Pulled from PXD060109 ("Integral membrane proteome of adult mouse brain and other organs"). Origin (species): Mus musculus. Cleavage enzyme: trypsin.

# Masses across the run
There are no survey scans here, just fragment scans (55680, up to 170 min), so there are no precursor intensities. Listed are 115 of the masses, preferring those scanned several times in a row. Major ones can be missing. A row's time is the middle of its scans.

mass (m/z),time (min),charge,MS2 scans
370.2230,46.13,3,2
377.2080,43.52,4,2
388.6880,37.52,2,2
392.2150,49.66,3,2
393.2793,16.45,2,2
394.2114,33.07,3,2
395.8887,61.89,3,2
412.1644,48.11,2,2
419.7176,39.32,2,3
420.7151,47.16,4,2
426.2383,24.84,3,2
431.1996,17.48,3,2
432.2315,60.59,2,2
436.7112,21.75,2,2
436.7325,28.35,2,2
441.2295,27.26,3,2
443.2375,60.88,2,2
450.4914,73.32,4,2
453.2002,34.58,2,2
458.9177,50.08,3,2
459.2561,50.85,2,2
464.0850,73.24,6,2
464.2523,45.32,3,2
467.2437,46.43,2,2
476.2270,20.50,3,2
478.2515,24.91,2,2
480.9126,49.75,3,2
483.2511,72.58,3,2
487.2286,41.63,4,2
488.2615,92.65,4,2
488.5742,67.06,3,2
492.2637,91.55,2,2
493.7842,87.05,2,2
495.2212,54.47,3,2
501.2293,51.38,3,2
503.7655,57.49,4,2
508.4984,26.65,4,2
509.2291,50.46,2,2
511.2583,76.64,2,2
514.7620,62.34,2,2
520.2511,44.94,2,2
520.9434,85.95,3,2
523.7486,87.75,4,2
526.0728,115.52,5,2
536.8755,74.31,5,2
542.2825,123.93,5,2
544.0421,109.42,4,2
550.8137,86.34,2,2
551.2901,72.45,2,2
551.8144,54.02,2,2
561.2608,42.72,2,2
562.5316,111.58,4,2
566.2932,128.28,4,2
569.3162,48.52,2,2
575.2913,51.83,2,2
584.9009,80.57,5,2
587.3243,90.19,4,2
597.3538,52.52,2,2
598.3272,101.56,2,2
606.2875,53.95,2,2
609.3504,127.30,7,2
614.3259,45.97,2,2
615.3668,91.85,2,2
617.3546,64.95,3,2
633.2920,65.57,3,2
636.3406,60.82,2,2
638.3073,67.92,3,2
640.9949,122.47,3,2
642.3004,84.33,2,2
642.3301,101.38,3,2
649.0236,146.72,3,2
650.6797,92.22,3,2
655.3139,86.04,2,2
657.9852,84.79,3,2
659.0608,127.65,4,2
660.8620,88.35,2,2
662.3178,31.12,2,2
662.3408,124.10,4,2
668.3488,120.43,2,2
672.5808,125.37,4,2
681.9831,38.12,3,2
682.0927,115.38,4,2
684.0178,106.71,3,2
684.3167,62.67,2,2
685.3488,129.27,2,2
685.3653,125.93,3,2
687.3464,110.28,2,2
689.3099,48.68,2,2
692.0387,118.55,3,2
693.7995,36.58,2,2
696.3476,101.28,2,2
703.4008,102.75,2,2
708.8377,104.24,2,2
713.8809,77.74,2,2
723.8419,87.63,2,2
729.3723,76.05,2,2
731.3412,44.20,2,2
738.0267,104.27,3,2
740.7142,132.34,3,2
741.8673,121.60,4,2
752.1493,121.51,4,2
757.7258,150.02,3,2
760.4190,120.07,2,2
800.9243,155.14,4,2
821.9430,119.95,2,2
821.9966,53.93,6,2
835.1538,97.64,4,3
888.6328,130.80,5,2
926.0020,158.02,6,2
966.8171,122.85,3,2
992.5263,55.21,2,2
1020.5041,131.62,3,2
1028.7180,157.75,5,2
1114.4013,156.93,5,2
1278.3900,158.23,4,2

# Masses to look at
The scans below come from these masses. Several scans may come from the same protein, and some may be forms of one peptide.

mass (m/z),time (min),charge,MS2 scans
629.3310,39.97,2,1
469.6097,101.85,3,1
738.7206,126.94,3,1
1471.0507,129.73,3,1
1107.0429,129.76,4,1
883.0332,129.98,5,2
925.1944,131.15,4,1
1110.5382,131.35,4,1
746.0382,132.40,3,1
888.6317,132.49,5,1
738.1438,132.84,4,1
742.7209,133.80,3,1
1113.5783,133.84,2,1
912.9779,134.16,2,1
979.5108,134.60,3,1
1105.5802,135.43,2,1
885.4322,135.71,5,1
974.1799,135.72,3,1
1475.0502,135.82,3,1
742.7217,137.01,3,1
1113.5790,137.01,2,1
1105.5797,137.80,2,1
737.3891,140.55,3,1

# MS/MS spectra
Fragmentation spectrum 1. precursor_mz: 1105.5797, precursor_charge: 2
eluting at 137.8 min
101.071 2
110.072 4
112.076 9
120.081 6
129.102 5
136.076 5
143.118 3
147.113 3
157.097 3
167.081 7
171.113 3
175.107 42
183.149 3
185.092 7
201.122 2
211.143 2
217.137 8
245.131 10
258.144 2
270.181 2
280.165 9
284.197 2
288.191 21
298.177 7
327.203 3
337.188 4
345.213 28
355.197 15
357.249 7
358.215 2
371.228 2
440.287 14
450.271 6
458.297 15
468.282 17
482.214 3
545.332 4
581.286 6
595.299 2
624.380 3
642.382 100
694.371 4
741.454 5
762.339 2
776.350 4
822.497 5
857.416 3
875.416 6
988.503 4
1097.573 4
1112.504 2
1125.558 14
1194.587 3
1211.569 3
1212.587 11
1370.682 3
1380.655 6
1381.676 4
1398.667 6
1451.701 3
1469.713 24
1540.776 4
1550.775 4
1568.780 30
Ranking: no confident match

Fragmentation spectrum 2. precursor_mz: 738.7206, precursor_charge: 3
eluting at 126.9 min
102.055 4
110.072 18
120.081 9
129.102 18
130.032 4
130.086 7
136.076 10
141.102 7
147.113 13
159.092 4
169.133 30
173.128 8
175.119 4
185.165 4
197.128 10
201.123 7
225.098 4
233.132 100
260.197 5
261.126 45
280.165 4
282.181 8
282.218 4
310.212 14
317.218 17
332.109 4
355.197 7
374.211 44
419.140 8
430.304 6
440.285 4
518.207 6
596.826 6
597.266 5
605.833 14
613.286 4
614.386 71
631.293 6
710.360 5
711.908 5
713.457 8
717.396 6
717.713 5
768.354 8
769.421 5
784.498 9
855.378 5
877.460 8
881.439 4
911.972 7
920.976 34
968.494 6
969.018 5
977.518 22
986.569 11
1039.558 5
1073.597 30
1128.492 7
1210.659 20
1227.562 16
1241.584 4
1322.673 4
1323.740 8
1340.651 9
Ranking:
1. M(ox)LISSEDVLHSW(ox)AVPSLGLK, 0.90
Source protein: Cytochrome c oxidase subunit 2 (Mtco2, P00405)
Assignments:
E immonium: 102.06
H immonium: 110.07
y1-H2O: 129.10
y1-NH3: 130.09
y1: 147.11
W immonium: 159.09
internal IS-CO: 173.13
b2-CH4SO: 197.13
internal IS: 201.12
internal HS: 225.10
a2: 233.13
y2: 260.20
b2: 261.13
b3-CH4SO: 310.21
y3: 317.22
internal SED: 332.11
internal AVPS: 355.20
b3: 374.21
internal SSED: 419.14
y4: 430.30
y11-H2O++: 596.83
y11++: 605.83
y6: 614.39
y13++: 711.91
y7: 713.46
y14++: 769.42
y8: 784.50
y16++: 877.46
y17-H2O++: 911.97
y17++: 920.98
y18++: 977.52
y9: 986.57
y10: 1073.60
y11: 1210.66
y12: 1323.74

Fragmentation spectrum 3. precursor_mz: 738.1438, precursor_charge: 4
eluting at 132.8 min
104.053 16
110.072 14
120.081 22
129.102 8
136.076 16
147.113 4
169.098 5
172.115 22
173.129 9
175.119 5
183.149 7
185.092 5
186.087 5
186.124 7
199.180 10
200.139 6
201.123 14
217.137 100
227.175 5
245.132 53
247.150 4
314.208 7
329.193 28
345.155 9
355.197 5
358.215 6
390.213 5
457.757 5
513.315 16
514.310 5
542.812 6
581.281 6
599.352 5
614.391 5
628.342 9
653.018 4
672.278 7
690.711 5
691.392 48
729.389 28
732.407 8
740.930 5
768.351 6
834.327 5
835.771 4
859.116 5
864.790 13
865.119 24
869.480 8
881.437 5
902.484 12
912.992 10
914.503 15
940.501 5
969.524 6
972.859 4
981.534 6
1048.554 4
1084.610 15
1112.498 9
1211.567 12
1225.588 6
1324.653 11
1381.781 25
Ranking:
1. MLISSEDVLHSWAVPSLGLK(cam)TDAIPGR, 0.90
Source protein: Cytochrome c oxidase subunit 2 (Mtco2, P00405)
Assignments:
M immonium: 104.05
H immonium: 110.07
internal IS-CO: 173.13
y1: 175.12
internal PS: 185.09
internal LI-CO: 199.18
internal IS: 201.12
a2: 217.14
internal LI: 227.18
b2: 245.13
internal LIS: 314.21
y3: 329.19
internal SWA: 345.16
internal AVPS: 355.20
b3: 358.22
y8++: 457.76
y5: 513.32
y10++: 542.81
y11++: 599.35
y6: 628.34
y13++: 691.39
y7: 729.39
y14-NH3++: 732.41
y14++: 740.93
y23+++: 835.77
y24+++: 864.79
y24+++ isotope: 865.12
y16++: 869.48
y25+++: 902.48
y17++: 912.99
y8: 914.50
y18++: 981.53
y10: 1084.61
y13: 1381.78

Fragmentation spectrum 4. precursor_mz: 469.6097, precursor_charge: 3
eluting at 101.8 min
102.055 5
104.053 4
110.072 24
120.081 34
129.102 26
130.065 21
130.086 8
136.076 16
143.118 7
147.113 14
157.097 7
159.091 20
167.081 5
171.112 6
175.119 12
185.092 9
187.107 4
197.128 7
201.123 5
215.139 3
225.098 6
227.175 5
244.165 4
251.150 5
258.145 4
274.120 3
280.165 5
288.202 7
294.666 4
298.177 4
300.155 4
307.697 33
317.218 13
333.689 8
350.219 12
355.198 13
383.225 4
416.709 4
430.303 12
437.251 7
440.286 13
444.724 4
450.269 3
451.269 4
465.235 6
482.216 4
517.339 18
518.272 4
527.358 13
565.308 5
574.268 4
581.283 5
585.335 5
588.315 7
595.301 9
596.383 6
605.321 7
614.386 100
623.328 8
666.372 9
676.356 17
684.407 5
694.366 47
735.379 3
Compared with scan 2, this peptide measures about 807.33 Da lighter. Shared peaks include that scan's y1, y3, y4 and y6.
Ranking:
1. VLHSWAVPSLGLK, 0.99
Source protein: Cytochrome c oxidase subunit 2 (Mtco2, P00405)
Assignments:
H immonium: 110.07
y1-H2O: 129.10
y1-NH3: 130.09
internal AV-CO: 143.12
y1: 147.11
internal PS-CO: 157.10
W immonium: 159.09
internal PS-H2O: 167.08
internal AV: 171.11
internal PS: 185.09
internal VP: 197.13
internal SL: 201.12
internal HS: 225.10
internal LH: 251.15
internal SLG: 258.15
internal SW: 274.12
internal PSL-H2O: 280.17
internal PSL: 298.18
y6++: 307.70
y3: 317.22
b3: 350.22
internal AVPS: 355.20
y4: 430.30
b4: 437.25
internal HSWA: 482.22
y5: 517.34
b11-H2O++: 565.31
b5-H2O: 605.32
y6: 614.39
b5: 623.33
a6: 666.37
b6-H2O: 676.36
b6: 694.37

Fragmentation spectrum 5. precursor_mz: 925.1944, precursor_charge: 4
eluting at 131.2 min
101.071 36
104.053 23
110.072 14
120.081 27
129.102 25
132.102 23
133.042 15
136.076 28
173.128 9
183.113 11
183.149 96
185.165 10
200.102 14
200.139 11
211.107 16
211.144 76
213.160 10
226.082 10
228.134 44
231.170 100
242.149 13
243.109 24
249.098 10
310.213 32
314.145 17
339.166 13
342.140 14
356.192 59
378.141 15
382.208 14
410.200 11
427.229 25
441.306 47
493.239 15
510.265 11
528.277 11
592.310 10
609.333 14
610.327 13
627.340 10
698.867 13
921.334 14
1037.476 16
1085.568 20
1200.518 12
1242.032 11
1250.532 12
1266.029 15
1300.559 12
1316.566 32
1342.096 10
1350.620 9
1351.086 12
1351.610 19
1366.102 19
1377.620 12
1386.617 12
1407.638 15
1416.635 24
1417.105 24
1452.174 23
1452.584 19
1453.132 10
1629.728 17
Ranking:
1. LNQATVTSNRPGLFYGQC(cam)SEIC(cam)GSNHSFMPIVL, 0.90
Source protein: Cytochrome c oxidase subunit 2 (Mtco2, P00405)
Assignments:
Q immonium: 101.07
M immonium: 104.05
H immonium: 110.07
F immonium: 120.08
y1: 132.10
C(cam) immonium: 133.04
Y immonium: 136.08
a2: 200.14
b2-NH3: 211.11
y2-H2O: 213.16
b2: 228.13
y2: 231.17
internal PIV: 310.21
internal NQA: 314.15
b3-NH3: 339.17
b3: 356.19
b4-NH3: 410.20
b4: 427.23
y4: 441.31
b5-H2O: 510.27
b5: 528.28
b6-H2O: 609.33
b6: 627.34
b10: 1085.57

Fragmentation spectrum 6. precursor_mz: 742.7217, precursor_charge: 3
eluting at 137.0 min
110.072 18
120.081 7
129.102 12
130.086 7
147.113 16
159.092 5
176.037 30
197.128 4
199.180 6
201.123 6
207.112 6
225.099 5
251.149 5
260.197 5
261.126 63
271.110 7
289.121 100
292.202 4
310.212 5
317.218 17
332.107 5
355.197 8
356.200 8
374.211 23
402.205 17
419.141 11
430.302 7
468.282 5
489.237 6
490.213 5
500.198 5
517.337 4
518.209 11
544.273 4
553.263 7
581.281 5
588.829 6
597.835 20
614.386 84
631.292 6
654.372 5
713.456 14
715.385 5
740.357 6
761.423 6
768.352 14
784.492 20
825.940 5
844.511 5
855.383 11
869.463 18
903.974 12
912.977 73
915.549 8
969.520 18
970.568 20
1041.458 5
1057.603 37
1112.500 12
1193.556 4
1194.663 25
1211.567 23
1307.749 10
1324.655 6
Compared with scan 2, this peptide measures about 12.00 Da heavier. Shared peaks include that scan's y1, y2, y3, y4, y6, y7 and y8.
Ranking:
1. (fo)-M(ox)LISSEDVLHSWAVPSLGLK, 0.90
Source protein: Cytochrome c oxidase subunit 2 (Mtco2, P00405)
Assignments:
H immonium: 110.07
y1-H2O: 129.10
y1-NH3: 130.09
y1: 147.11
W immonium: 159.09
b1: 176.04
internal VP: 197.13
internal IS: 201.12
internal HS: 225.10
internal LH: 251.15
y2: 260.20
a2: 261.13
b2-H2O: 271.11
b2: 289.12
y3: 317.22
internal SED: 332.11
internal AVPS: 355.20
a3: 374.21
b3: 402.21
internal SSED: 419.14
y4: 430.30
internal PSLGL: 468.28
b4: 489.24
y5: 517.34
y11-H2O++: 588.83
y11++: 597.84
y6: 614.39
y12++: 654.37
y7: 713.46
y14++: 761.42
y8: 784.49
y15++: 825.94
y16++: 869.46
y17-H2O++: 903.97
y17++: 912.98
y18++: 969.52
y9: 970.57
y10: 1057.60
y11: 1194.66
y12: 1307.75

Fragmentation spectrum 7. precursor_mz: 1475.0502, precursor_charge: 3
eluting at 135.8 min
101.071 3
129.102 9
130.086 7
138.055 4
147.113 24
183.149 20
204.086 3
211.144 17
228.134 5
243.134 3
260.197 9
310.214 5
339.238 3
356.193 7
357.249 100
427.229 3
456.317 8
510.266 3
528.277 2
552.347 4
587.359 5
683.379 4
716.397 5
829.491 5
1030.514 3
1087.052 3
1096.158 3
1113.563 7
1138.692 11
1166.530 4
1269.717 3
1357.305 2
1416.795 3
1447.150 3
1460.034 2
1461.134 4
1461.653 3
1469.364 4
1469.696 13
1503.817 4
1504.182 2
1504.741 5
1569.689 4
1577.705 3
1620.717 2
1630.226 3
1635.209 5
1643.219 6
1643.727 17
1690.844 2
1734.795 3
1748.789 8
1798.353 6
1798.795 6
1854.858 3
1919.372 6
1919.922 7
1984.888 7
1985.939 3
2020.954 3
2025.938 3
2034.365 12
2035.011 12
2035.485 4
Ranking:
1. LNQATVTS(fo)NRPGLFYGQC(cam)SEIC(cam)GSNHSFMPIVLEMVPLK, 0.25
2. LNQATVT(fo)SNRPGLFYGQC(cam)SEIC(cam)GSNHSFMPIVLEMVPLK, 0.15
The fragments leave the site open.
Source protein: Cytochrome c oxidase subunit 2 (Mtco2, P00405), if the peptide is right
Assignments (top candidate):
Q immonium: 101.07
y1-H2O: 129.10
y1-NH3: 130.09
y1: 147.11
internal PI-CO: 183.15
internal PI: 211.14
b2: 228.13
internal EI: 243.13
y2: 260.20
internal PIV: 310.21
y3-H2O: 339.24
b3: 356.19
y3: 357.25
b4: 427.23
y4: 456.32
b5-H2O: 510.27
b5: 528.28
y5: 587.36
internal PIVLEM: 683.38
y6: 716.40
y7: 829.49
b10: 1113.56
y10: 1138.69
y11: 1269.72
y12: 1416.80
p-NH3+++: 1469.36
p-NH3+++ isotope: 1469.70
y13: 1503.82
b27++: 1504.18
b28++: 1577.71
b29++: 1643.22
b29++ isotope: 1643.73
b15: 1690.84

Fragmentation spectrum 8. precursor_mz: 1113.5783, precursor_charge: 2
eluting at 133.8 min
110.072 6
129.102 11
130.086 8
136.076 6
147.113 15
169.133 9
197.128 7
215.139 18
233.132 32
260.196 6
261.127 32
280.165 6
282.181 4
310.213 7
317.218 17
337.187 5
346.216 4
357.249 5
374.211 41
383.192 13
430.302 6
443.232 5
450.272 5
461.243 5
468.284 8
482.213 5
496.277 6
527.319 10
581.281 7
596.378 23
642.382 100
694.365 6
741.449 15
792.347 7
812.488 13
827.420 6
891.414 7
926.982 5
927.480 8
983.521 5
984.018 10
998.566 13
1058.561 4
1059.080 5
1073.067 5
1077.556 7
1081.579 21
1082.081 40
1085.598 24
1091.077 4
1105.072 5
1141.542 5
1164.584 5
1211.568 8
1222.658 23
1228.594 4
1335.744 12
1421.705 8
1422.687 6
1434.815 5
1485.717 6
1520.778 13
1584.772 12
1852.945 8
Same neutral mass as scan 6, in a different charge state, but 3 min earlier. A modification may sit on another residue here, which would move the fragments between the two sites. The peaks in common include that scan's y1, y2, y3 and y4.
Ranking:
1. M(ox)LISSEDVLHSWAVPS(fo)LGLK, 0.90
Source protein: Cytochrome c oxidase subunit 2 (Mtco2, P00405)
Assignments:
H immonium: 110.07
y1-H2O: 129.10
y1-NH3: 130.09
y1: 147.11
b2-CH4SO: 197.13
a2: 233.13
y2: 260.20
b2: 261.13
b3-CH4SO: 310.21
y3: 317.22
a3: 346.22
b3: 374.21
internal AVPS(fo): 383.19
y4: 430.30
b4-H2O: 443.23
b4: 461.24
internal HSWA: 482.21
internal PS(fo)LGL: 496.28
y5-H2O: 527.32
y6: 642.38
y7: 741.45
b7: 792.35
y8: 812.49
b8-CH4SO: 827.42
b8: 891.41
y17++: 926.98
y17++ isotope: 927.48
y18++: 983.52
y18++ isotope: 984.02
y9: 998.57
b10-CH4SO: 1077.56
p-CH4SO++: 1081.58
p-CH4SO++ isotope: 1082.08
y10: 1085.60
p-NH3++: 1105.07
b11-CH4SO: 1164.58
y11: 1222.66
b11: 1228.59
y12: 1335.74
b13-CH4SO: 1421.71
y13: 1434.82
b13: 1485.72
b14-CH4SO: 1520.78
b14: 1584.77
y17: 1852.95

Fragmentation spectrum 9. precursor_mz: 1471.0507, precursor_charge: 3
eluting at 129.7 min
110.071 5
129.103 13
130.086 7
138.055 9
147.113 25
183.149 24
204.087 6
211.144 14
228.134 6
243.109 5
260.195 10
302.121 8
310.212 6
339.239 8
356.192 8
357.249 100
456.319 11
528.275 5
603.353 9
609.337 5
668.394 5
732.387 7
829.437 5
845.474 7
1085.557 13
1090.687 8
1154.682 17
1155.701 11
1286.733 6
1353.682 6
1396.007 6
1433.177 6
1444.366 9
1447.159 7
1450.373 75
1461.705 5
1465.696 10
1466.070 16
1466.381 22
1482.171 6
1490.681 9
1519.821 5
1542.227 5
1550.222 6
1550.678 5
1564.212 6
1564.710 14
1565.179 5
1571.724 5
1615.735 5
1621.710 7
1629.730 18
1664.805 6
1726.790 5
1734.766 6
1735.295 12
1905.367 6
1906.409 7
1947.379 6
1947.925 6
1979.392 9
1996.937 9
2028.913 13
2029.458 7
Against scan 5, this peptide measures about 713.38 Da heavier. Recurring here: that scan's b2, b3, b5 and b10. Shifted by that mass: that scan's y1 to 845.47 (y7 here), y4 to 1154.68 (y10 here).
Ranking:
1. LNQATVTSNRPGLFYGQC(cam)SEIC(cam)GSNHSFMPIVLEM(ox)VPLK, 0.90
Source protein: Cytochrome c oxidase subunit 2 (Mtco2, P00405)
Assignments:
H immonium: 110.07
y1-H2O: 129.10
y1-NH3: 130.09
y1: 147.11
b2: 228.13
y2: 260.20
internal PIV: 310.21
y3-H2O: 339.24
b3: 356.19
y3: 357.25
y4: 456.32
b5: 528.28
y5: 603.35
b6-H2O: 609.34
y6-CH4SO: 668.39
y6: 732.39
y7: 845.47
b10: 1085.56
y10-CH4SO: 1090.69
y10: 1154.68
y13: 1519.82

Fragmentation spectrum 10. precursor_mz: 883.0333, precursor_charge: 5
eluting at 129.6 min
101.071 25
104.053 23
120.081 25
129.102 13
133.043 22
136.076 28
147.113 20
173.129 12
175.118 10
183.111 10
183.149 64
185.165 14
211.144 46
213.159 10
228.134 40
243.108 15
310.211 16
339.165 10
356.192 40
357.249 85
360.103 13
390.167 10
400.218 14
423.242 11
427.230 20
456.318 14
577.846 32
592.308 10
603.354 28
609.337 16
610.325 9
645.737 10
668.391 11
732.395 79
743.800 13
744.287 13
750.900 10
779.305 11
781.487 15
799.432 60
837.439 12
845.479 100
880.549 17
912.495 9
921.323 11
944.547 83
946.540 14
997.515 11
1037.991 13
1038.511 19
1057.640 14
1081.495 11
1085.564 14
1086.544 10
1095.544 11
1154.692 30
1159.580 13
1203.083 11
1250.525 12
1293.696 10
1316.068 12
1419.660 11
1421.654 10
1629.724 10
The same neutral mass as scan 9, in a different charge state and at about the same time. Recurring here: that scan's b10, y1, y3, y4, y5, y6, y7 and y10.
Ranking:
1. LNQATVTSNRPGLFYGQC(cam)SEIC(cam)GSNHSFMPIVLEM(ox)VPLK, 0.90
Source protein: Cytochrome c oxidase subunit 2 (Mtco2, P00405)
Assignments:
Q immonium: 101.07
M immonium: 104.05
F immonium: 120.08
y1-H2O: 129.10
C(cam) immonium: 133.04
Y immonium: 136.08
y1: 147.11
internal PI-CO: 183.15
internal IV-CO: 185.17
internal PI: 211.14
internal IV: 213.16
b2: 228.13
internal NQ: 243.11
internal PIV: 310.21
b3-NH3: 339.17
b3: 356.19
y3: 357.25
internal LEM(ox): 390.17
internal QATV: 400.22
y7++: 423.24
b4: 427.23
y4: 456.32
y10++: 577.85
y5: 603.35
b6-H2O: 609.34
y6: 732.40
y7: 845.48
y8-CH4SO: 880.55
y8: 944.55
y9: 1057.64
b10: 1085.56
y10: 1154.69

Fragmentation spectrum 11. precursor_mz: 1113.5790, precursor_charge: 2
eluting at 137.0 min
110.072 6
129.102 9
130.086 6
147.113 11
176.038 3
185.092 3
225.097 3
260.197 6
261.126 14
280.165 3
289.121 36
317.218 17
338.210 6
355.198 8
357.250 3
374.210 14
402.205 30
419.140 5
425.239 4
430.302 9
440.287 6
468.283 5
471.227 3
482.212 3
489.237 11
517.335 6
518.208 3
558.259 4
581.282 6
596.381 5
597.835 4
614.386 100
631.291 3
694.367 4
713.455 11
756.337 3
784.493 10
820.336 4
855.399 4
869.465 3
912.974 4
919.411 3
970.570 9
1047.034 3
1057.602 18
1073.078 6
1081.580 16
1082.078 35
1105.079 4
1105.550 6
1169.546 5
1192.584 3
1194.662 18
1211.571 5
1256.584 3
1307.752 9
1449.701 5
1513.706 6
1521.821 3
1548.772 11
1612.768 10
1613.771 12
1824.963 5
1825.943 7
The same neutral mass as scan 6, in a different charge state and at about the same time. The peaks in common include scan 6's y8, y9, y10, y11, y11++, y12, y16++ and y17++.
Ranking:
1. (fo)-M(ox)LISSEDVLHSWAVPSLGLK, 0.90
Source protein: Cytochrome c oxidase subunit 2 (Mtco2, P00405)
Assignments:
H immonium: 110.07
y1-H2O: 129.10
y1-NH3: 130.09
y1: 147.11
b1: 176.04
internal PS: 185.09
internal HS: 225.10
y2: 260.20
a2: 261.13
b2: 289.12
y3: 317.22
b3-CH4SO: 338.21
internal AVPS: 355.20
a3: 374.21
b3: 402.21
internal SSED: 419.14
b4-CH4SO: 425.24
y4: 430.30
internal PSLGL: 468.28
b4-H2O: 471.23
internal HSWA: 482.21
b4: 489.24
y5: 517.34
b5-H2O: 558.26
y6-H2O: 596.38
y11++: 597.84
y6: 614.39
y7: 713.46
b7-CH4SO: 756.34
y8: 784.49
b7: 820.34
y16++: 869.47
y17++: 912.97
b8: 919.41
y9: 970.57
y10: 1057.60
p-CH4SO++: 1081.58
p-CH4SO++ isotope: 1082.08
b10-CH4SO: 1105.55
b10: 1169.55
b11-CH4SO: 1192.58
y11: 1194.66
b11: 1256.58
y12: 1307.75
b13-CH4SO: 1449.70
b13: 1513.71
b14-CH4SO: 1548.77
b14: 1612.77
b14 isotope: 1613.77
y17: 1824.96

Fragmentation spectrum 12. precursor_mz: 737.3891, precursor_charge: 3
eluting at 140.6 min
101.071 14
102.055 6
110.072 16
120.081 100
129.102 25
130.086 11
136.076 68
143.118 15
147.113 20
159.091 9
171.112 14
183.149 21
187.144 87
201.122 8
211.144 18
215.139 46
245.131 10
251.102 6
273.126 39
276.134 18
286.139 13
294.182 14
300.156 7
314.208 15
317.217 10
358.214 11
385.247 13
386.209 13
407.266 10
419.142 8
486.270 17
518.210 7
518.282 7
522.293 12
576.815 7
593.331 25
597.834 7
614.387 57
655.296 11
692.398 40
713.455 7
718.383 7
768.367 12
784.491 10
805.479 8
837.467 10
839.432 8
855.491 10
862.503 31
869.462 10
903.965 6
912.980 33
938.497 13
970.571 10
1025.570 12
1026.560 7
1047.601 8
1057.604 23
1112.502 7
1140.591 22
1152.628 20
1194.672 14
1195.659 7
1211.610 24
Compared with scan 6, this peptide measures about 16.00 Da lighter. Recurring here: that scan's y7, y8, y9, y10, y11, y11++, y16++ and y17++. Moved by the same mass: that scan's b2 to 273.13, b3 to 386.21.
Ranking:
1. (fo)-MLISSEDVLHSWAVPSLGLK, 0.85
Source protein: Cytochrome c oxidase subunit 2 (Mtco2, P00405)
Assignments:
E immonium: 102.06
H immonium: 110.07
y1-H2O: 129.10
y1-NH3: 130.09
y1: 147.11
W immonium: 159.09
a2: 245.13
b2: 273.13
internal LIS: 314.21
y3: 317.22
a3: 358.21
b3: 386.21
internal SSED: 419.14
y11++: 597.83
y6: 614.39
y7: 713.46
y8: 784.49
y16++: 869.46
y17-H2O++: 903.97
y17++: 912.98
y9: 970.57
y10: 1057.60
y11: 1194.67

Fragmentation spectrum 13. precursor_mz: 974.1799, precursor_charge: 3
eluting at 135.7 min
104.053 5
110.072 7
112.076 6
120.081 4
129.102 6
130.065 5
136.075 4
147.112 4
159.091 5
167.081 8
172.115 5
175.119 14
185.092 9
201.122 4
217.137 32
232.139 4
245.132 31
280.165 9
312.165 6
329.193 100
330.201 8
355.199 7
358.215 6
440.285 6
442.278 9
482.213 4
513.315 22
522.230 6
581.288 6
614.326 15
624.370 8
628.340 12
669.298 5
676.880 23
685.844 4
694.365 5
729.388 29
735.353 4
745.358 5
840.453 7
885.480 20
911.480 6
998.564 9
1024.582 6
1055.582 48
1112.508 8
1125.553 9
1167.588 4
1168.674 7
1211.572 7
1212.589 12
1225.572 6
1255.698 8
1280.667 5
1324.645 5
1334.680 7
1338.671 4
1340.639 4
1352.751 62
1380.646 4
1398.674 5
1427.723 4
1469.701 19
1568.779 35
Against scan 3, the neutral mass is about 29.03 Da lighter. The peaks in common include scan 3's b2, b3, y1, y3, y5, y6 and y7. Moved by the same mass, divided by the ion's charge: that scan's y8 to 885.48, y10 to 1055.58, y13 to 1352.75, y13++ to 676.88.
Ranking:
1. MLISSEDVLHSWAVPSLGLK(fo)TDAIPGR, 0.90
Source protein: Cytochrome c oxidase subunit 2 (Mtco2, P00405)
Assignments:
M immonium: 104.05
H immonium: 110.07
W immonium: 159.09
internal PS-H2O: 167.08
y1: 175.12
internal PS: 185.09
internal IS: 201.12
a2: 217.14
y2: 232.14
b2: 245.13
y3-NH3: 312.17
y3: 329.19
internal AVPS: 355.20
b3: 358.22
internal LGLK(fo): 440.29
y4: 442.28
internal HSWA: 482.21
y5: 513.32
internal PSLGLK(fo): 624.37
y6: 628.34
y13++: 676.88
y7: 729.39
b13++: 735.35
y8: 885.48
y9: 998.56
y10: 1055.58
b10: 1125.55
y11: 1168.67
b11: 1212.59
y12: 1255.70
y13: 1352.75
b12-H2O: 1380.65
b12: 1398.67
b13: 1469.70
b14: 1568.78

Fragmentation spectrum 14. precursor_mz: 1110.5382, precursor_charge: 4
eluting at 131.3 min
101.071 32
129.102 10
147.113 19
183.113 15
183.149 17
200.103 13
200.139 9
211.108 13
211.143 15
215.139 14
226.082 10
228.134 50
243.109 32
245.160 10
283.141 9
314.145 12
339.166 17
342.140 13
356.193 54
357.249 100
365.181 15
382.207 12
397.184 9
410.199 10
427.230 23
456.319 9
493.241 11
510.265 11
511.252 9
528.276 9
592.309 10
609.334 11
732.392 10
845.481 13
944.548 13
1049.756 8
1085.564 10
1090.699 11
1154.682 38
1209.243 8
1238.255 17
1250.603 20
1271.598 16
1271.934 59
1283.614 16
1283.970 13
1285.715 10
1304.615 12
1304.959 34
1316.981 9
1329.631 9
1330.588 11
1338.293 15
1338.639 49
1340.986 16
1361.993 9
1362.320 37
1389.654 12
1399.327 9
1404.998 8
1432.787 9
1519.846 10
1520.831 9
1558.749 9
Ranking: no reliable match

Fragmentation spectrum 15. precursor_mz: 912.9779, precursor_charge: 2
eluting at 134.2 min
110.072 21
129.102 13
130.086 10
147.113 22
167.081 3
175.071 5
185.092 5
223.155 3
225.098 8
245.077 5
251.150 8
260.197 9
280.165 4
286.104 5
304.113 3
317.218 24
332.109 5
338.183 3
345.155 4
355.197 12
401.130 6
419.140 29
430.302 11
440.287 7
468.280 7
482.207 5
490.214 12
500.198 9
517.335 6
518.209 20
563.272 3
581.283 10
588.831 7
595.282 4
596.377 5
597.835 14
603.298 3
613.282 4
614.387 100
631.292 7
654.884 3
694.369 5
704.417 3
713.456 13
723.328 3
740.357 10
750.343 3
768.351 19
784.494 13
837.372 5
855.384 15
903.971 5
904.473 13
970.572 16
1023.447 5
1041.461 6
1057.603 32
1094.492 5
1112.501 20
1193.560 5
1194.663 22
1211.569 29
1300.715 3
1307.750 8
Compared with scan 4, this peptide measures about 418.13 Da heavier. Recurring here: that scan's y1, y3, y4, y5 and y6. Shifted by that mass: that scan's b3 to 768.35 (b7 here), b4 to 855.38 (b8 here), b5 to 1041.46 (b9 here), b6 to 1112.50 (b10 here).
Ranking:
1. SSEDVLHSWAVPSLGLK, 0.99
Source protein: Cytochrome c oxidase subunit 2 (Mtco2, P00405)
Assignments:
H immonium: 110.07
y1-H2O: 129.10
y1-NH3: 130.09
y1: 147.11
internal PS-H2O: 167.08
b2: 175.07
internal PS: 185.09
internal LH-CO: 223.16
internal HS: 225.10
internal ED: 245.08
internal LH: 251.15
y2: 260.20
b3-H2O: 286.10
b3: 304.11
y3: 317.22
internal SED: 332.11
internal LHS: 338.18
internal SWA: 345.16
internal AVPS: 355.20
b4-H2O: 401.13
b4: 419.14
y4: 430.30
internal PSLGL: 468.28
a5: 490.21
b5-H2O: 500.20
y5: 517.34
b5: 518.21
y11-H2O++: 588.83
y6-H2O: 596.38
y11++: 597.84
a6: 603.30
b6-H2O: 613.28
y6: 614.39
b6: 631.29
y7: 713.46
a7: 740.36
b7-H2O: 750.34
b7: 768.35
y8: 784.49
b8-H2O: 837.37
b8: 855.38
p-H2O++: 903.97
y9: 970.57
b9-H2O: 1023.45
b9: 1041.46
y10: 1057.60
b10-H2O: 1094.49
b10: 1112.50
b11-H2O: 1193.56
y11: 1194.66
b11: 1211.57
y12: 1307.75

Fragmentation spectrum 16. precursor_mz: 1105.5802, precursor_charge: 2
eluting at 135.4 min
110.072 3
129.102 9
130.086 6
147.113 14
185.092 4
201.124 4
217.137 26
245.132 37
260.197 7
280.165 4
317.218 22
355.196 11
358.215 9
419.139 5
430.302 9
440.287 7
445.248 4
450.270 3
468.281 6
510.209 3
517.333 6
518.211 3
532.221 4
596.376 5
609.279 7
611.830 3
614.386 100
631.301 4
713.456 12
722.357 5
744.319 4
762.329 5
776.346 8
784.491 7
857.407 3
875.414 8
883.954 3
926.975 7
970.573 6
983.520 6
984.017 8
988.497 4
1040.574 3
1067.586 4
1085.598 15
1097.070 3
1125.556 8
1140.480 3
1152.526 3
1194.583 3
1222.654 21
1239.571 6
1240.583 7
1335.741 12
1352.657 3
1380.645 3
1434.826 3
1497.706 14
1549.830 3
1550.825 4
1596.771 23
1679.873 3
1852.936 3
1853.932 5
Same neutral mass as scan 12, in a different charge state, but 5 min earlier. A modification may sit on another residue here, which would move the fragments between the two sites. The peaks in common include scan 12's y1, y3, y6, y7, y8 and y9.
Ranking:
1. MLISSEDVLHS(fo)WAVPSLGLK, 0.90
Source protein: Cytochrome c oxidase subunit 2 (Mtco2, P00405)
Assignments:
H immonium: 110.07
y1-H2O: 129.10
y1-NH3: 130.09
y1: 147.11
internal PS: 185.09
internal IS: 201.12
a2: 217.14
b2: 245.13
y2: 260.20
y3: 317.22
internal AVPS: 355.20
b3: 358.22
internal SSED: 419.14
y4: 430.30
b4: 445.25
internal PSLGL: 468.28
internal HS(fo)WA: 510.21
y5: 517.33
y6-H2O: 596.38
y11++: 611.83
y6: 614.39
y7: 713.46
b7: 776.35
y8: 784.49
b8-H2O: 857.41
b8: 875.41
y17++: 926.98
y9: 970.57
y18++: 983.52
y18++ isotope: 984.02
b9: 988.50
y10-H2O: 1067.59
y10: 1085.60
p-NH3++: 1097.07
b10: 1125.56
y11: 1222.65
b11: 1240.58
y12: 1335.74
b13: 1497.71
y14: 1549.83
y14 isotope: 1550.83
b14: 1596.77
y17: 1852.94
y17 isotope: 1853.93

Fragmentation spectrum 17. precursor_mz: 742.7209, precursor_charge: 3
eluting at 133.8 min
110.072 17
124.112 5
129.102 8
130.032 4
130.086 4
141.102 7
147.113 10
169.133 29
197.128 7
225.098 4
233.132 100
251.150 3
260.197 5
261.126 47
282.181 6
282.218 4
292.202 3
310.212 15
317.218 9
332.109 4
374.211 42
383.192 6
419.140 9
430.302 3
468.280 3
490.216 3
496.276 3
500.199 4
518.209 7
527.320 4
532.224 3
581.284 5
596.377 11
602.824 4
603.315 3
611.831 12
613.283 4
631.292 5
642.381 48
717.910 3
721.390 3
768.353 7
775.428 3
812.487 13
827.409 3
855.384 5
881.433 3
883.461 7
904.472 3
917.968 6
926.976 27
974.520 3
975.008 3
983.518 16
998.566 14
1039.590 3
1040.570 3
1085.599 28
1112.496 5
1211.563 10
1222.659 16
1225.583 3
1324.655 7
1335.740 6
The same neutral mass as scan 8, at another charge and at about the same time. The peaks in common include that scan's y6, y8, y9, y10, y11, y12, y17++ and y18++.
Ranking:
1. M(ox)LISSEDVLHSWAVPS(fo)LGLK, 0.90
Source protein: Cytochrome c oxidase subunit 2 (Mtco2, P00405)
Assignments:
H immonium: 110.07
y1-H2O: 129.10
y1-NH3: 130.09
y1: 147.11
b2-CH4SO: 197.13
internal HS: 225.10
a2: 233.13
internal LH: 251.15
y2: 260.20
b2: 261.13
b3-CH4SO: 310.21
y3: 317.22
internal SED: 332.11
b3: 374.21
internal AVPS(fo): 383.19
internal SSED: 419.14
y4: 430.30
internal PS(fo)LGL: 496.28
y5-H2O: 527.32
y11-H2O++: 602.82
y11-NH3++: 603.32
y11++: 611.83
y6: 642.38
y13++: 717.91
p-CH4SO+++: 721.39
y14++: 775.43
y8: 812.49
b8-CH4SO: 827.41
y16++: 883.46
y17-H2O++: 917.97
y17++: 926.98
y18-H2O++: 974.52
y18-NH3++: 975.01
y18++: 983.52
y9: 998.57
y10: 1085.60
y11: 1222.66
y12: 1335.74

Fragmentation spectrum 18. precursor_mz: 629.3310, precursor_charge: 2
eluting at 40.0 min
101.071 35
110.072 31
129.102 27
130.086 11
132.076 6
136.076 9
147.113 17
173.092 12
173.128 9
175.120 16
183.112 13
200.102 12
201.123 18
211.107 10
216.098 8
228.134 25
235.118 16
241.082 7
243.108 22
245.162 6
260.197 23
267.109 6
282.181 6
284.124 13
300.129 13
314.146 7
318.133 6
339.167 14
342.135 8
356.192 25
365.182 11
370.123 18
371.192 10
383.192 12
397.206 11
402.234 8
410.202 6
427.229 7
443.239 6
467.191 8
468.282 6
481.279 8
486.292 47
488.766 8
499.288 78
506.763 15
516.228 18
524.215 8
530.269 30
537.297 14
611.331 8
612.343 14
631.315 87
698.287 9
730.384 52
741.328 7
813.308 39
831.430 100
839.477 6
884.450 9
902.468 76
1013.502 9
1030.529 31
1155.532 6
Compared with scan 5, the neutral mass is about 2440.10 Da lighter. Shared peaks include that scan's b2, b3 and b4.
Ranking:
1. LNQATVTSNRPG, 0.99
Source protein: Cytochrome c oxidase subunit 2 (Mtco2, P00405)
Assignments:
Q immonium: 101.07
y2: 173.09
internal TV-CO: 173.13
internal TV-H2O: 183.11
internal QA: 200.10
internal TV: 201.12
b2-NH3: 211.11
b2: 228.13
internal NQ: 243.11
internal NQA: 314.15
b3-NH3: 339.17
b3: 356.19
b4-NH3: 410.20
b4: 427.23
y4: 443.24
y10-H2O++: 506.76
y5: 530.27
y6: 631.32
y7: 730.38
y8: 831.43
y9-H2O: 884.45
y9: 902.47
y10-NH3: 1013.50
y10: 1030.53

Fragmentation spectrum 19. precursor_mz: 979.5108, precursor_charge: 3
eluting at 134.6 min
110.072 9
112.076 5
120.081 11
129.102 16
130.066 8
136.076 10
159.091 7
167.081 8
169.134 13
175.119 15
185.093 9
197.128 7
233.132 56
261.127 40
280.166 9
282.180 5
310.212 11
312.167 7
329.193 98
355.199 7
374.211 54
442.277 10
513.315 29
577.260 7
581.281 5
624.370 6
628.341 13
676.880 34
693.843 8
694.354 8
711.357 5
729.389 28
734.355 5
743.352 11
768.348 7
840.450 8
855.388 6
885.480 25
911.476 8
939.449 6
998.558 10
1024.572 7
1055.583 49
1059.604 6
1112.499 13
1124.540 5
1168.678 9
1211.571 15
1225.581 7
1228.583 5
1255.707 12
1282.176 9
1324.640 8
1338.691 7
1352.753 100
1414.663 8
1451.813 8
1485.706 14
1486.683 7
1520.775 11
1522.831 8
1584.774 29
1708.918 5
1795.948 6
Compared with scan 13, the neutral mass is about 15.99 Da heavier. Shared peaks include scan 13's y7, y8, y9, y10, y11, y12, y13 and y13++. Moved by the same mass: scan 13's b2 to 261.13, b3 to 374.21, b11 to 1228.58, b12 to 1414.66, b13 to 1485.71.
Ranking:
1. M(ox)LISSEDVLHSWAVPSLGLK(fo)TDAIPGR, 0.90
Source protein: Cytochrome c oxidase subunit 2 (Mtco2, P00405)
Assignments:
H immonium: 110.07
W immonium: 159.09
internal PS-H2O: 167.08
y1: 175.12
internal PS: 185.09
b2-CH4SO: 197.13
a2: 233.13
b2: 261.13
internal AIP: 282.18
b3-CH4SO: 310.21
y3-NH3: 312.17
y3: 329.19
internal AVPS: 355.20
b3: 374.21
y4: 442.28
y5: 513.32
internal PSLGLK(fo): 624.37
y6: 628.34
y13++: 676.88
y7: 729.39
b13-H2O++: 734.36
b13++: 743.35
y8: 885.48
y9: 998.56
y10: 1055.58
y11: 1168.68
b11: 1228.58
y12: 1255.71
y24++: 1282.18
y25++: 1338.69
y13: 1352.75
b12: 1414.66
y14: 1451.81
b13: 1485.71
b14-CH4SO: 1520.78
b14: 1584.77
y16: 1708.92
y17: 1795.95

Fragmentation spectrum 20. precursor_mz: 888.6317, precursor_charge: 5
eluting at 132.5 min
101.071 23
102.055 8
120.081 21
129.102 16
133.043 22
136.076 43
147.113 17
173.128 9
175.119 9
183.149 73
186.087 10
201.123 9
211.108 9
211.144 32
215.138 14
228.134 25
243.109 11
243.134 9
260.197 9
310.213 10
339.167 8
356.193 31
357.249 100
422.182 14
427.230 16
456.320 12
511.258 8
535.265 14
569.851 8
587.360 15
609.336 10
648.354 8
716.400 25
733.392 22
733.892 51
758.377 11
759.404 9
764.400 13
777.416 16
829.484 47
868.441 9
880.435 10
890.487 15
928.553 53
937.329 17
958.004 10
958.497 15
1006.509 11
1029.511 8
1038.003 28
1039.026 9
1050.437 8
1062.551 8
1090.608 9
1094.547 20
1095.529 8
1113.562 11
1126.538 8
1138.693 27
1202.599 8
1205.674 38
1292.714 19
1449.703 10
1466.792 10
Ranking:
1. LNQATVTS(fo)NRPGLFYGQC(cam)SEIC(cam)GSNHSFM(ox)PIVLEMVPLK, 0.25
2. LNQATVT(fo)SNRPGLFYGQC(cam)SEIC(cam)GSNHSFM(ox)PIVLEMVPLK, 0.15
The fragments leave the site open.
Source protein: Cytochrome c oxidase subunit 2 (Mtco2, P00405), if the peptide is right
Assignments (top candidate):
Q immonium: 101.07
E immonium: 102.06
F immonium: 120.08
y1-H2O: 129.10
C(cam) immonium: 133.04
Y immonium: 136.08
y1: 147.11
internal TV-CO: 173.13
internal PI-CO: 183.15
internal GQ: 186.09
internal TV: 201.12
b2-NH3: 211.11
internal PI: 211.14
internal EI-CO: 215.14
b2: 228.13
internal NQ: 243.11
internal EI: 243.13
y2: 260.20
internal PIV: 310.21
b3-NH3: 339.17
b3: 356.19
y3: 357.25
b4: 427.23
y4: 456.32
b5-NH3: 511.26
y10++: 569.85
y5: 587.36
b6-H2O: 609.34
y6: 716.40
b14++: 764.40
y7: 829.48
y8: 928.55
y17++: 958.00
y17++ isotope: 958.50
y18-NH3++: 1029.51
y18++: 1038.00
y19-CH4SO++: 1062.55
y19++: 1094.55
b10: 1113.56
b20++: 1126.54
y10: 1138.69
y21++: 1202.60

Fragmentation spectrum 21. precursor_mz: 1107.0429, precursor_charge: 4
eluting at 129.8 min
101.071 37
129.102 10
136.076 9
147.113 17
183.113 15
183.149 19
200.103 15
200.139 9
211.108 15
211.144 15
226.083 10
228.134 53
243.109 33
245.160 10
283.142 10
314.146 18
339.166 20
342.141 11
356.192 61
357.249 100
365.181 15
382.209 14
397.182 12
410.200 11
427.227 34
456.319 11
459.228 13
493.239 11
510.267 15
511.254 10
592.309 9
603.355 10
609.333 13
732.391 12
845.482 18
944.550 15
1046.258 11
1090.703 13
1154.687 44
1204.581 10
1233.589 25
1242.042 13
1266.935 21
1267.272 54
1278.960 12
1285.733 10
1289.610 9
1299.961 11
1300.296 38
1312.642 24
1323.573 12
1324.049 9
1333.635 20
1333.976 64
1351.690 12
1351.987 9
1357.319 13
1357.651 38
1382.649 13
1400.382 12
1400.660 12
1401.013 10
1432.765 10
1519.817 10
Ranking:
1. LNQATVTSNRPGLFYGQC(cam)SEIC(pam)GSNHSFMPIVLEM(ox)VPLK, 0.30
Source protein: Cytochrome c oxidase subunit 2 (Mtco2, P00405), if the peptide is right
Assignments:
Q immonium: 101.07
y1-H2O: 129.10
Y immonium: 136.08
y1: 147.11
internal PI-CO: 183.15
internal QA: 200.10
a2: 200.14
b2-NH3: 211.11
internal PI: 211.14
b2: 228.13
internal NQ: 243.11
internal NQA: 314.15
b3-NH3: 339.17
b3: 356.19
y3: 357.25
b4-NH3: 410.20
b4: 427.23
y4: 456.32
internal TSNR: 459.23
b5-H2O: 510.27
b5-NH3: 511.25
y5: 603.36
b6-H2O: 609.33
y6: 732.39
y7: 845.48
y8: 944.55
y10: 1154.69
y33+++: 1266.94
y33+++ isotope: 1267.27
y11: 1285.73
y22++: 1289.61
y34+++: 1299.96
y34+++ isotope: 1300.30
y35+++: 1333.64
y35+++ isotope: 1333.98
y36+++: 1357.32
y36+++ isotope: 1357.65
y13: 1519.82

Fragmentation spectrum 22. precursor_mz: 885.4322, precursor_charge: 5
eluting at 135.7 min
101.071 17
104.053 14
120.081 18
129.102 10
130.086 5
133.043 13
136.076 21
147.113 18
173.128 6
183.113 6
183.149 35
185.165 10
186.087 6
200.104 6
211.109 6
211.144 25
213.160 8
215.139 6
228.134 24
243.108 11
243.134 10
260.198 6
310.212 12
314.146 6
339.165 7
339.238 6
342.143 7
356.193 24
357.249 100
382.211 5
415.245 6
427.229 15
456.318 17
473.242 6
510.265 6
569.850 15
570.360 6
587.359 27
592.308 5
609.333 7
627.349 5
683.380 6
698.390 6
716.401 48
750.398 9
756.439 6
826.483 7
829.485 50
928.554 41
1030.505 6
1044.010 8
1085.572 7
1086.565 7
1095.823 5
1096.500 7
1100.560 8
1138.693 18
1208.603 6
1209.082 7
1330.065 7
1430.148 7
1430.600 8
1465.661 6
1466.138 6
Ranking:
1. LNQATVTSNRPGLFYGQC(cam)SEIC(cam)GSNHS(fo)FMPIVLEMVPLK, 0.20
2. LNQATVTSNRPGLFYGQC(cam)SEIC(cam)GS(fo)NHSFMPIVLEMVPLK, 0.15
The fragments leave the site open.
Source protein: Cytochrome c oxidase subunit 2 (Mtco2, P00405), if the peptide is right
Assignments (top candidate):
Q immonium: 101.07
M immonium: 104.05
F immonium: 120.08
y1-H2O: 129.10
y1-NH3: 130.09
C(cam) immonium: 133.04
Y immonium: 136.08
y1: 147.11
internal PI-CO: 183.15
internal IV-CO: 185.17
internal GQ: 186.09
internal QA: 200.10
b2-NH3: 211.11
internal PI: 211.14
internal IV: 213.16
internal EI-CO: 215.14
b2: 228.13
internal NQ: 243.11
internal EI: 243.13
y2: 260.20
internal PIV: 310.21
internal NQA: 314.15
b3-NH3: 339.17
y3-H2O: 339.24
b3: 356.19
y3: 357.25
y7++: 415.25
b4: 427.23
y4: 456.32
internal VLEM: 473.24
b5-H2O: 510.27
y10++: 569.85
y5: 587.36
b6-H2O: 609.33
b6: 627.35
internal PIVLEM: 683.38
y6-H2O: 698.39
y6: 716.40
b14++: 750.40
y7: 829.49
y8: 928.55
y18++: 1044.01
b10: 1085.57
b29+++: 1095.82
y19++: 1100.56
y10: 1138.69

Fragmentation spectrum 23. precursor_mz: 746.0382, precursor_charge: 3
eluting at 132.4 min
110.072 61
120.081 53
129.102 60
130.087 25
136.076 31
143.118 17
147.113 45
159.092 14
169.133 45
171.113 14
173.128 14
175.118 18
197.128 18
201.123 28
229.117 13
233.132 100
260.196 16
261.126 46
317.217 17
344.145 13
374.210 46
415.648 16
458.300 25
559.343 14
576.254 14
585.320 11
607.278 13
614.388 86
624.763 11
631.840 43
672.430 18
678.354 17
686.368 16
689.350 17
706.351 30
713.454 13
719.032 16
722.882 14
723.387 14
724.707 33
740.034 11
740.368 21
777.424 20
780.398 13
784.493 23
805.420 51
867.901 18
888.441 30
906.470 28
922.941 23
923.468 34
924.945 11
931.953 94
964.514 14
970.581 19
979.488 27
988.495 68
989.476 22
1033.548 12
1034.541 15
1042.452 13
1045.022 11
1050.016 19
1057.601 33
Against scan 2, the neutral mass is about 21.95 Da heavier. Recurring here: that scan's b2, b3, y1, y2, y3, y6, y7 and y8. Moved by the same mass, divided by the ion's charge: scan 2's y14++ to 780.40, y16++ to 888.44, y17++ to 931.95, y18++ to 988.50.
Ranking:
1. M(ox)LISSEDVLHSWAVPSLGLK, carrying a calcium ion in place of two protons (+37.947 Da) at an undetermined site, 0.90
Source protein: Cytochrome c oxidase subunit 2 (Mtco2, P00405)
Assignments:
H immonium: 110.07
y1-H2O: 129.10
y1-NH3: 130.09
internal AV-CO: 143.12
y1: 147.11
W immonium: 159.09
internal AV: 171.11
internal IS-CO: 173.13
b2-CH4SO: 197.13
internal IS: 201.12
a2: 233.13
y2: 260.20
b2: 261.13
y3: 317.22
b3: 374.21
y6: 614.39
b11-H2O++: 624.76
y7: 713.45
p-CH4SO+++: 724.71
p-H2O+++: 740.03
p-NH3+++: 740.37
y14++: 780.40
y8: 784.49
y16++: 888.44
y17-H2O++: 922.94
y17++: 931.95
y9: 970.58
y18-H2O++: 979.49
y18++: 988.50
b9: 1042.45
y10: 1057.60

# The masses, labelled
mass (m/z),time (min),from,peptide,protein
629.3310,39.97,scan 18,LNQATVTSNRPG,Mtco2
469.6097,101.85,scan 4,VLHSWAVPSLGLK,Mtco2
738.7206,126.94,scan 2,M(ox)LISSEDVLHSW(ox)AVPSLGLK,Mtco2
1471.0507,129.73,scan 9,LNQATVTSNRPGLFYGQC(cam)SEIC(cam)GSNHSFMPIVLEM(ox)VPLK,Mtco2
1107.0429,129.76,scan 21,LNQATVTSNRPGLFYGQC(cam)SEIC(pam)GSNHSFMPIVLEM(ox)VPLK (only a guess),"Mtco2, if the peptide is right"
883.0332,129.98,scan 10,LNQATVTSNRPGLFYGQC(cam)SEIC(cam)GSNHSFMPIVLEM(ox)VPLK,Mtco2
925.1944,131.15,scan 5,LNQATVTSNRPGLFYGQC(cam)SEIC(cam)GSNHSFMPIVL,Mtco2
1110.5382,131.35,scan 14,unknown,-
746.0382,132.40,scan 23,M(ox)LISSEDVLHSWAVPSLGLK with a calcium ion in place of two protons (+37.947 Da); the site is not settled,Mtco2
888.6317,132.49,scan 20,LNQATVTS(fo)NRPGLFYGQC(cam)SEIC(cam)GSNHSFM(ox)PIVLEMVPLK (only a guess),"Mtco2, if the peptide is right"
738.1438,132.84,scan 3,MLISSEDVLHSWAVPSLGLK(cam)TDAIPGR,Mtco2
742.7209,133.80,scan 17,M(ox)LISSEDVLHSWAVPS(fo)LGLK,Mtco2
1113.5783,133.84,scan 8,M(ox)LISSEDVLHSWAVPS(fo)LGLK,Mtco2
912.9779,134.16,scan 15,SSEDVLHSWAVPSLGLK,Mtco2
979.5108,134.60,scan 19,M(ox)LISSEDVLHSWAVPSLGLK(fo)TDAIPGR,Mtco2
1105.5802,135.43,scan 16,MLISSEDVLHS(fo)WAVPSLGLK,Mtco2
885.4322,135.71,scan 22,LNQATVTSNRPGLFYGQC(cam)SEIC(cam)GSNHS(fo)FMPIVLEMVPLK (only a guess),"Mtco2, if the peptide is right"
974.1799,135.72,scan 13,MLISSEDVLHSWAVPSLGLK(fo)TDAIPGR,Mtco2
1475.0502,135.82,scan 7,LNQATVTS(fo)NRPGLFYGQC(cam)SEIC(cam)GSNHSFMPIVLEMVPLK (only a guess),"Mtco2, if the peptide is right"
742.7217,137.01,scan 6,(fo)-M(ox)LISSEDVLHSWAVPSLGLK,Mtco2
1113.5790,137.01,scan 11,(fo)-M(ox)LISSEDVLHSWAVPSLGLK,Mtco2
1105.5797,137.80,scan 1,unknown,-
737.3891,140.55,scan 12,(fo)-MLISSEDVLHSWAVPSLGLK,Mtco2

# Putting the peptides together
- Scans 2, 3, 4, 5, 6, 8, 9, 10, 11, 12, 13, 15, 16, 17, 18, 19 and 23: 7 peptides of Cytochrome c oxidase subunit 2 (Mtco2, P00405). These scans cover residues 152-217 of its 227 residues. Scans 7, 20, 21 and 22 may belong here too.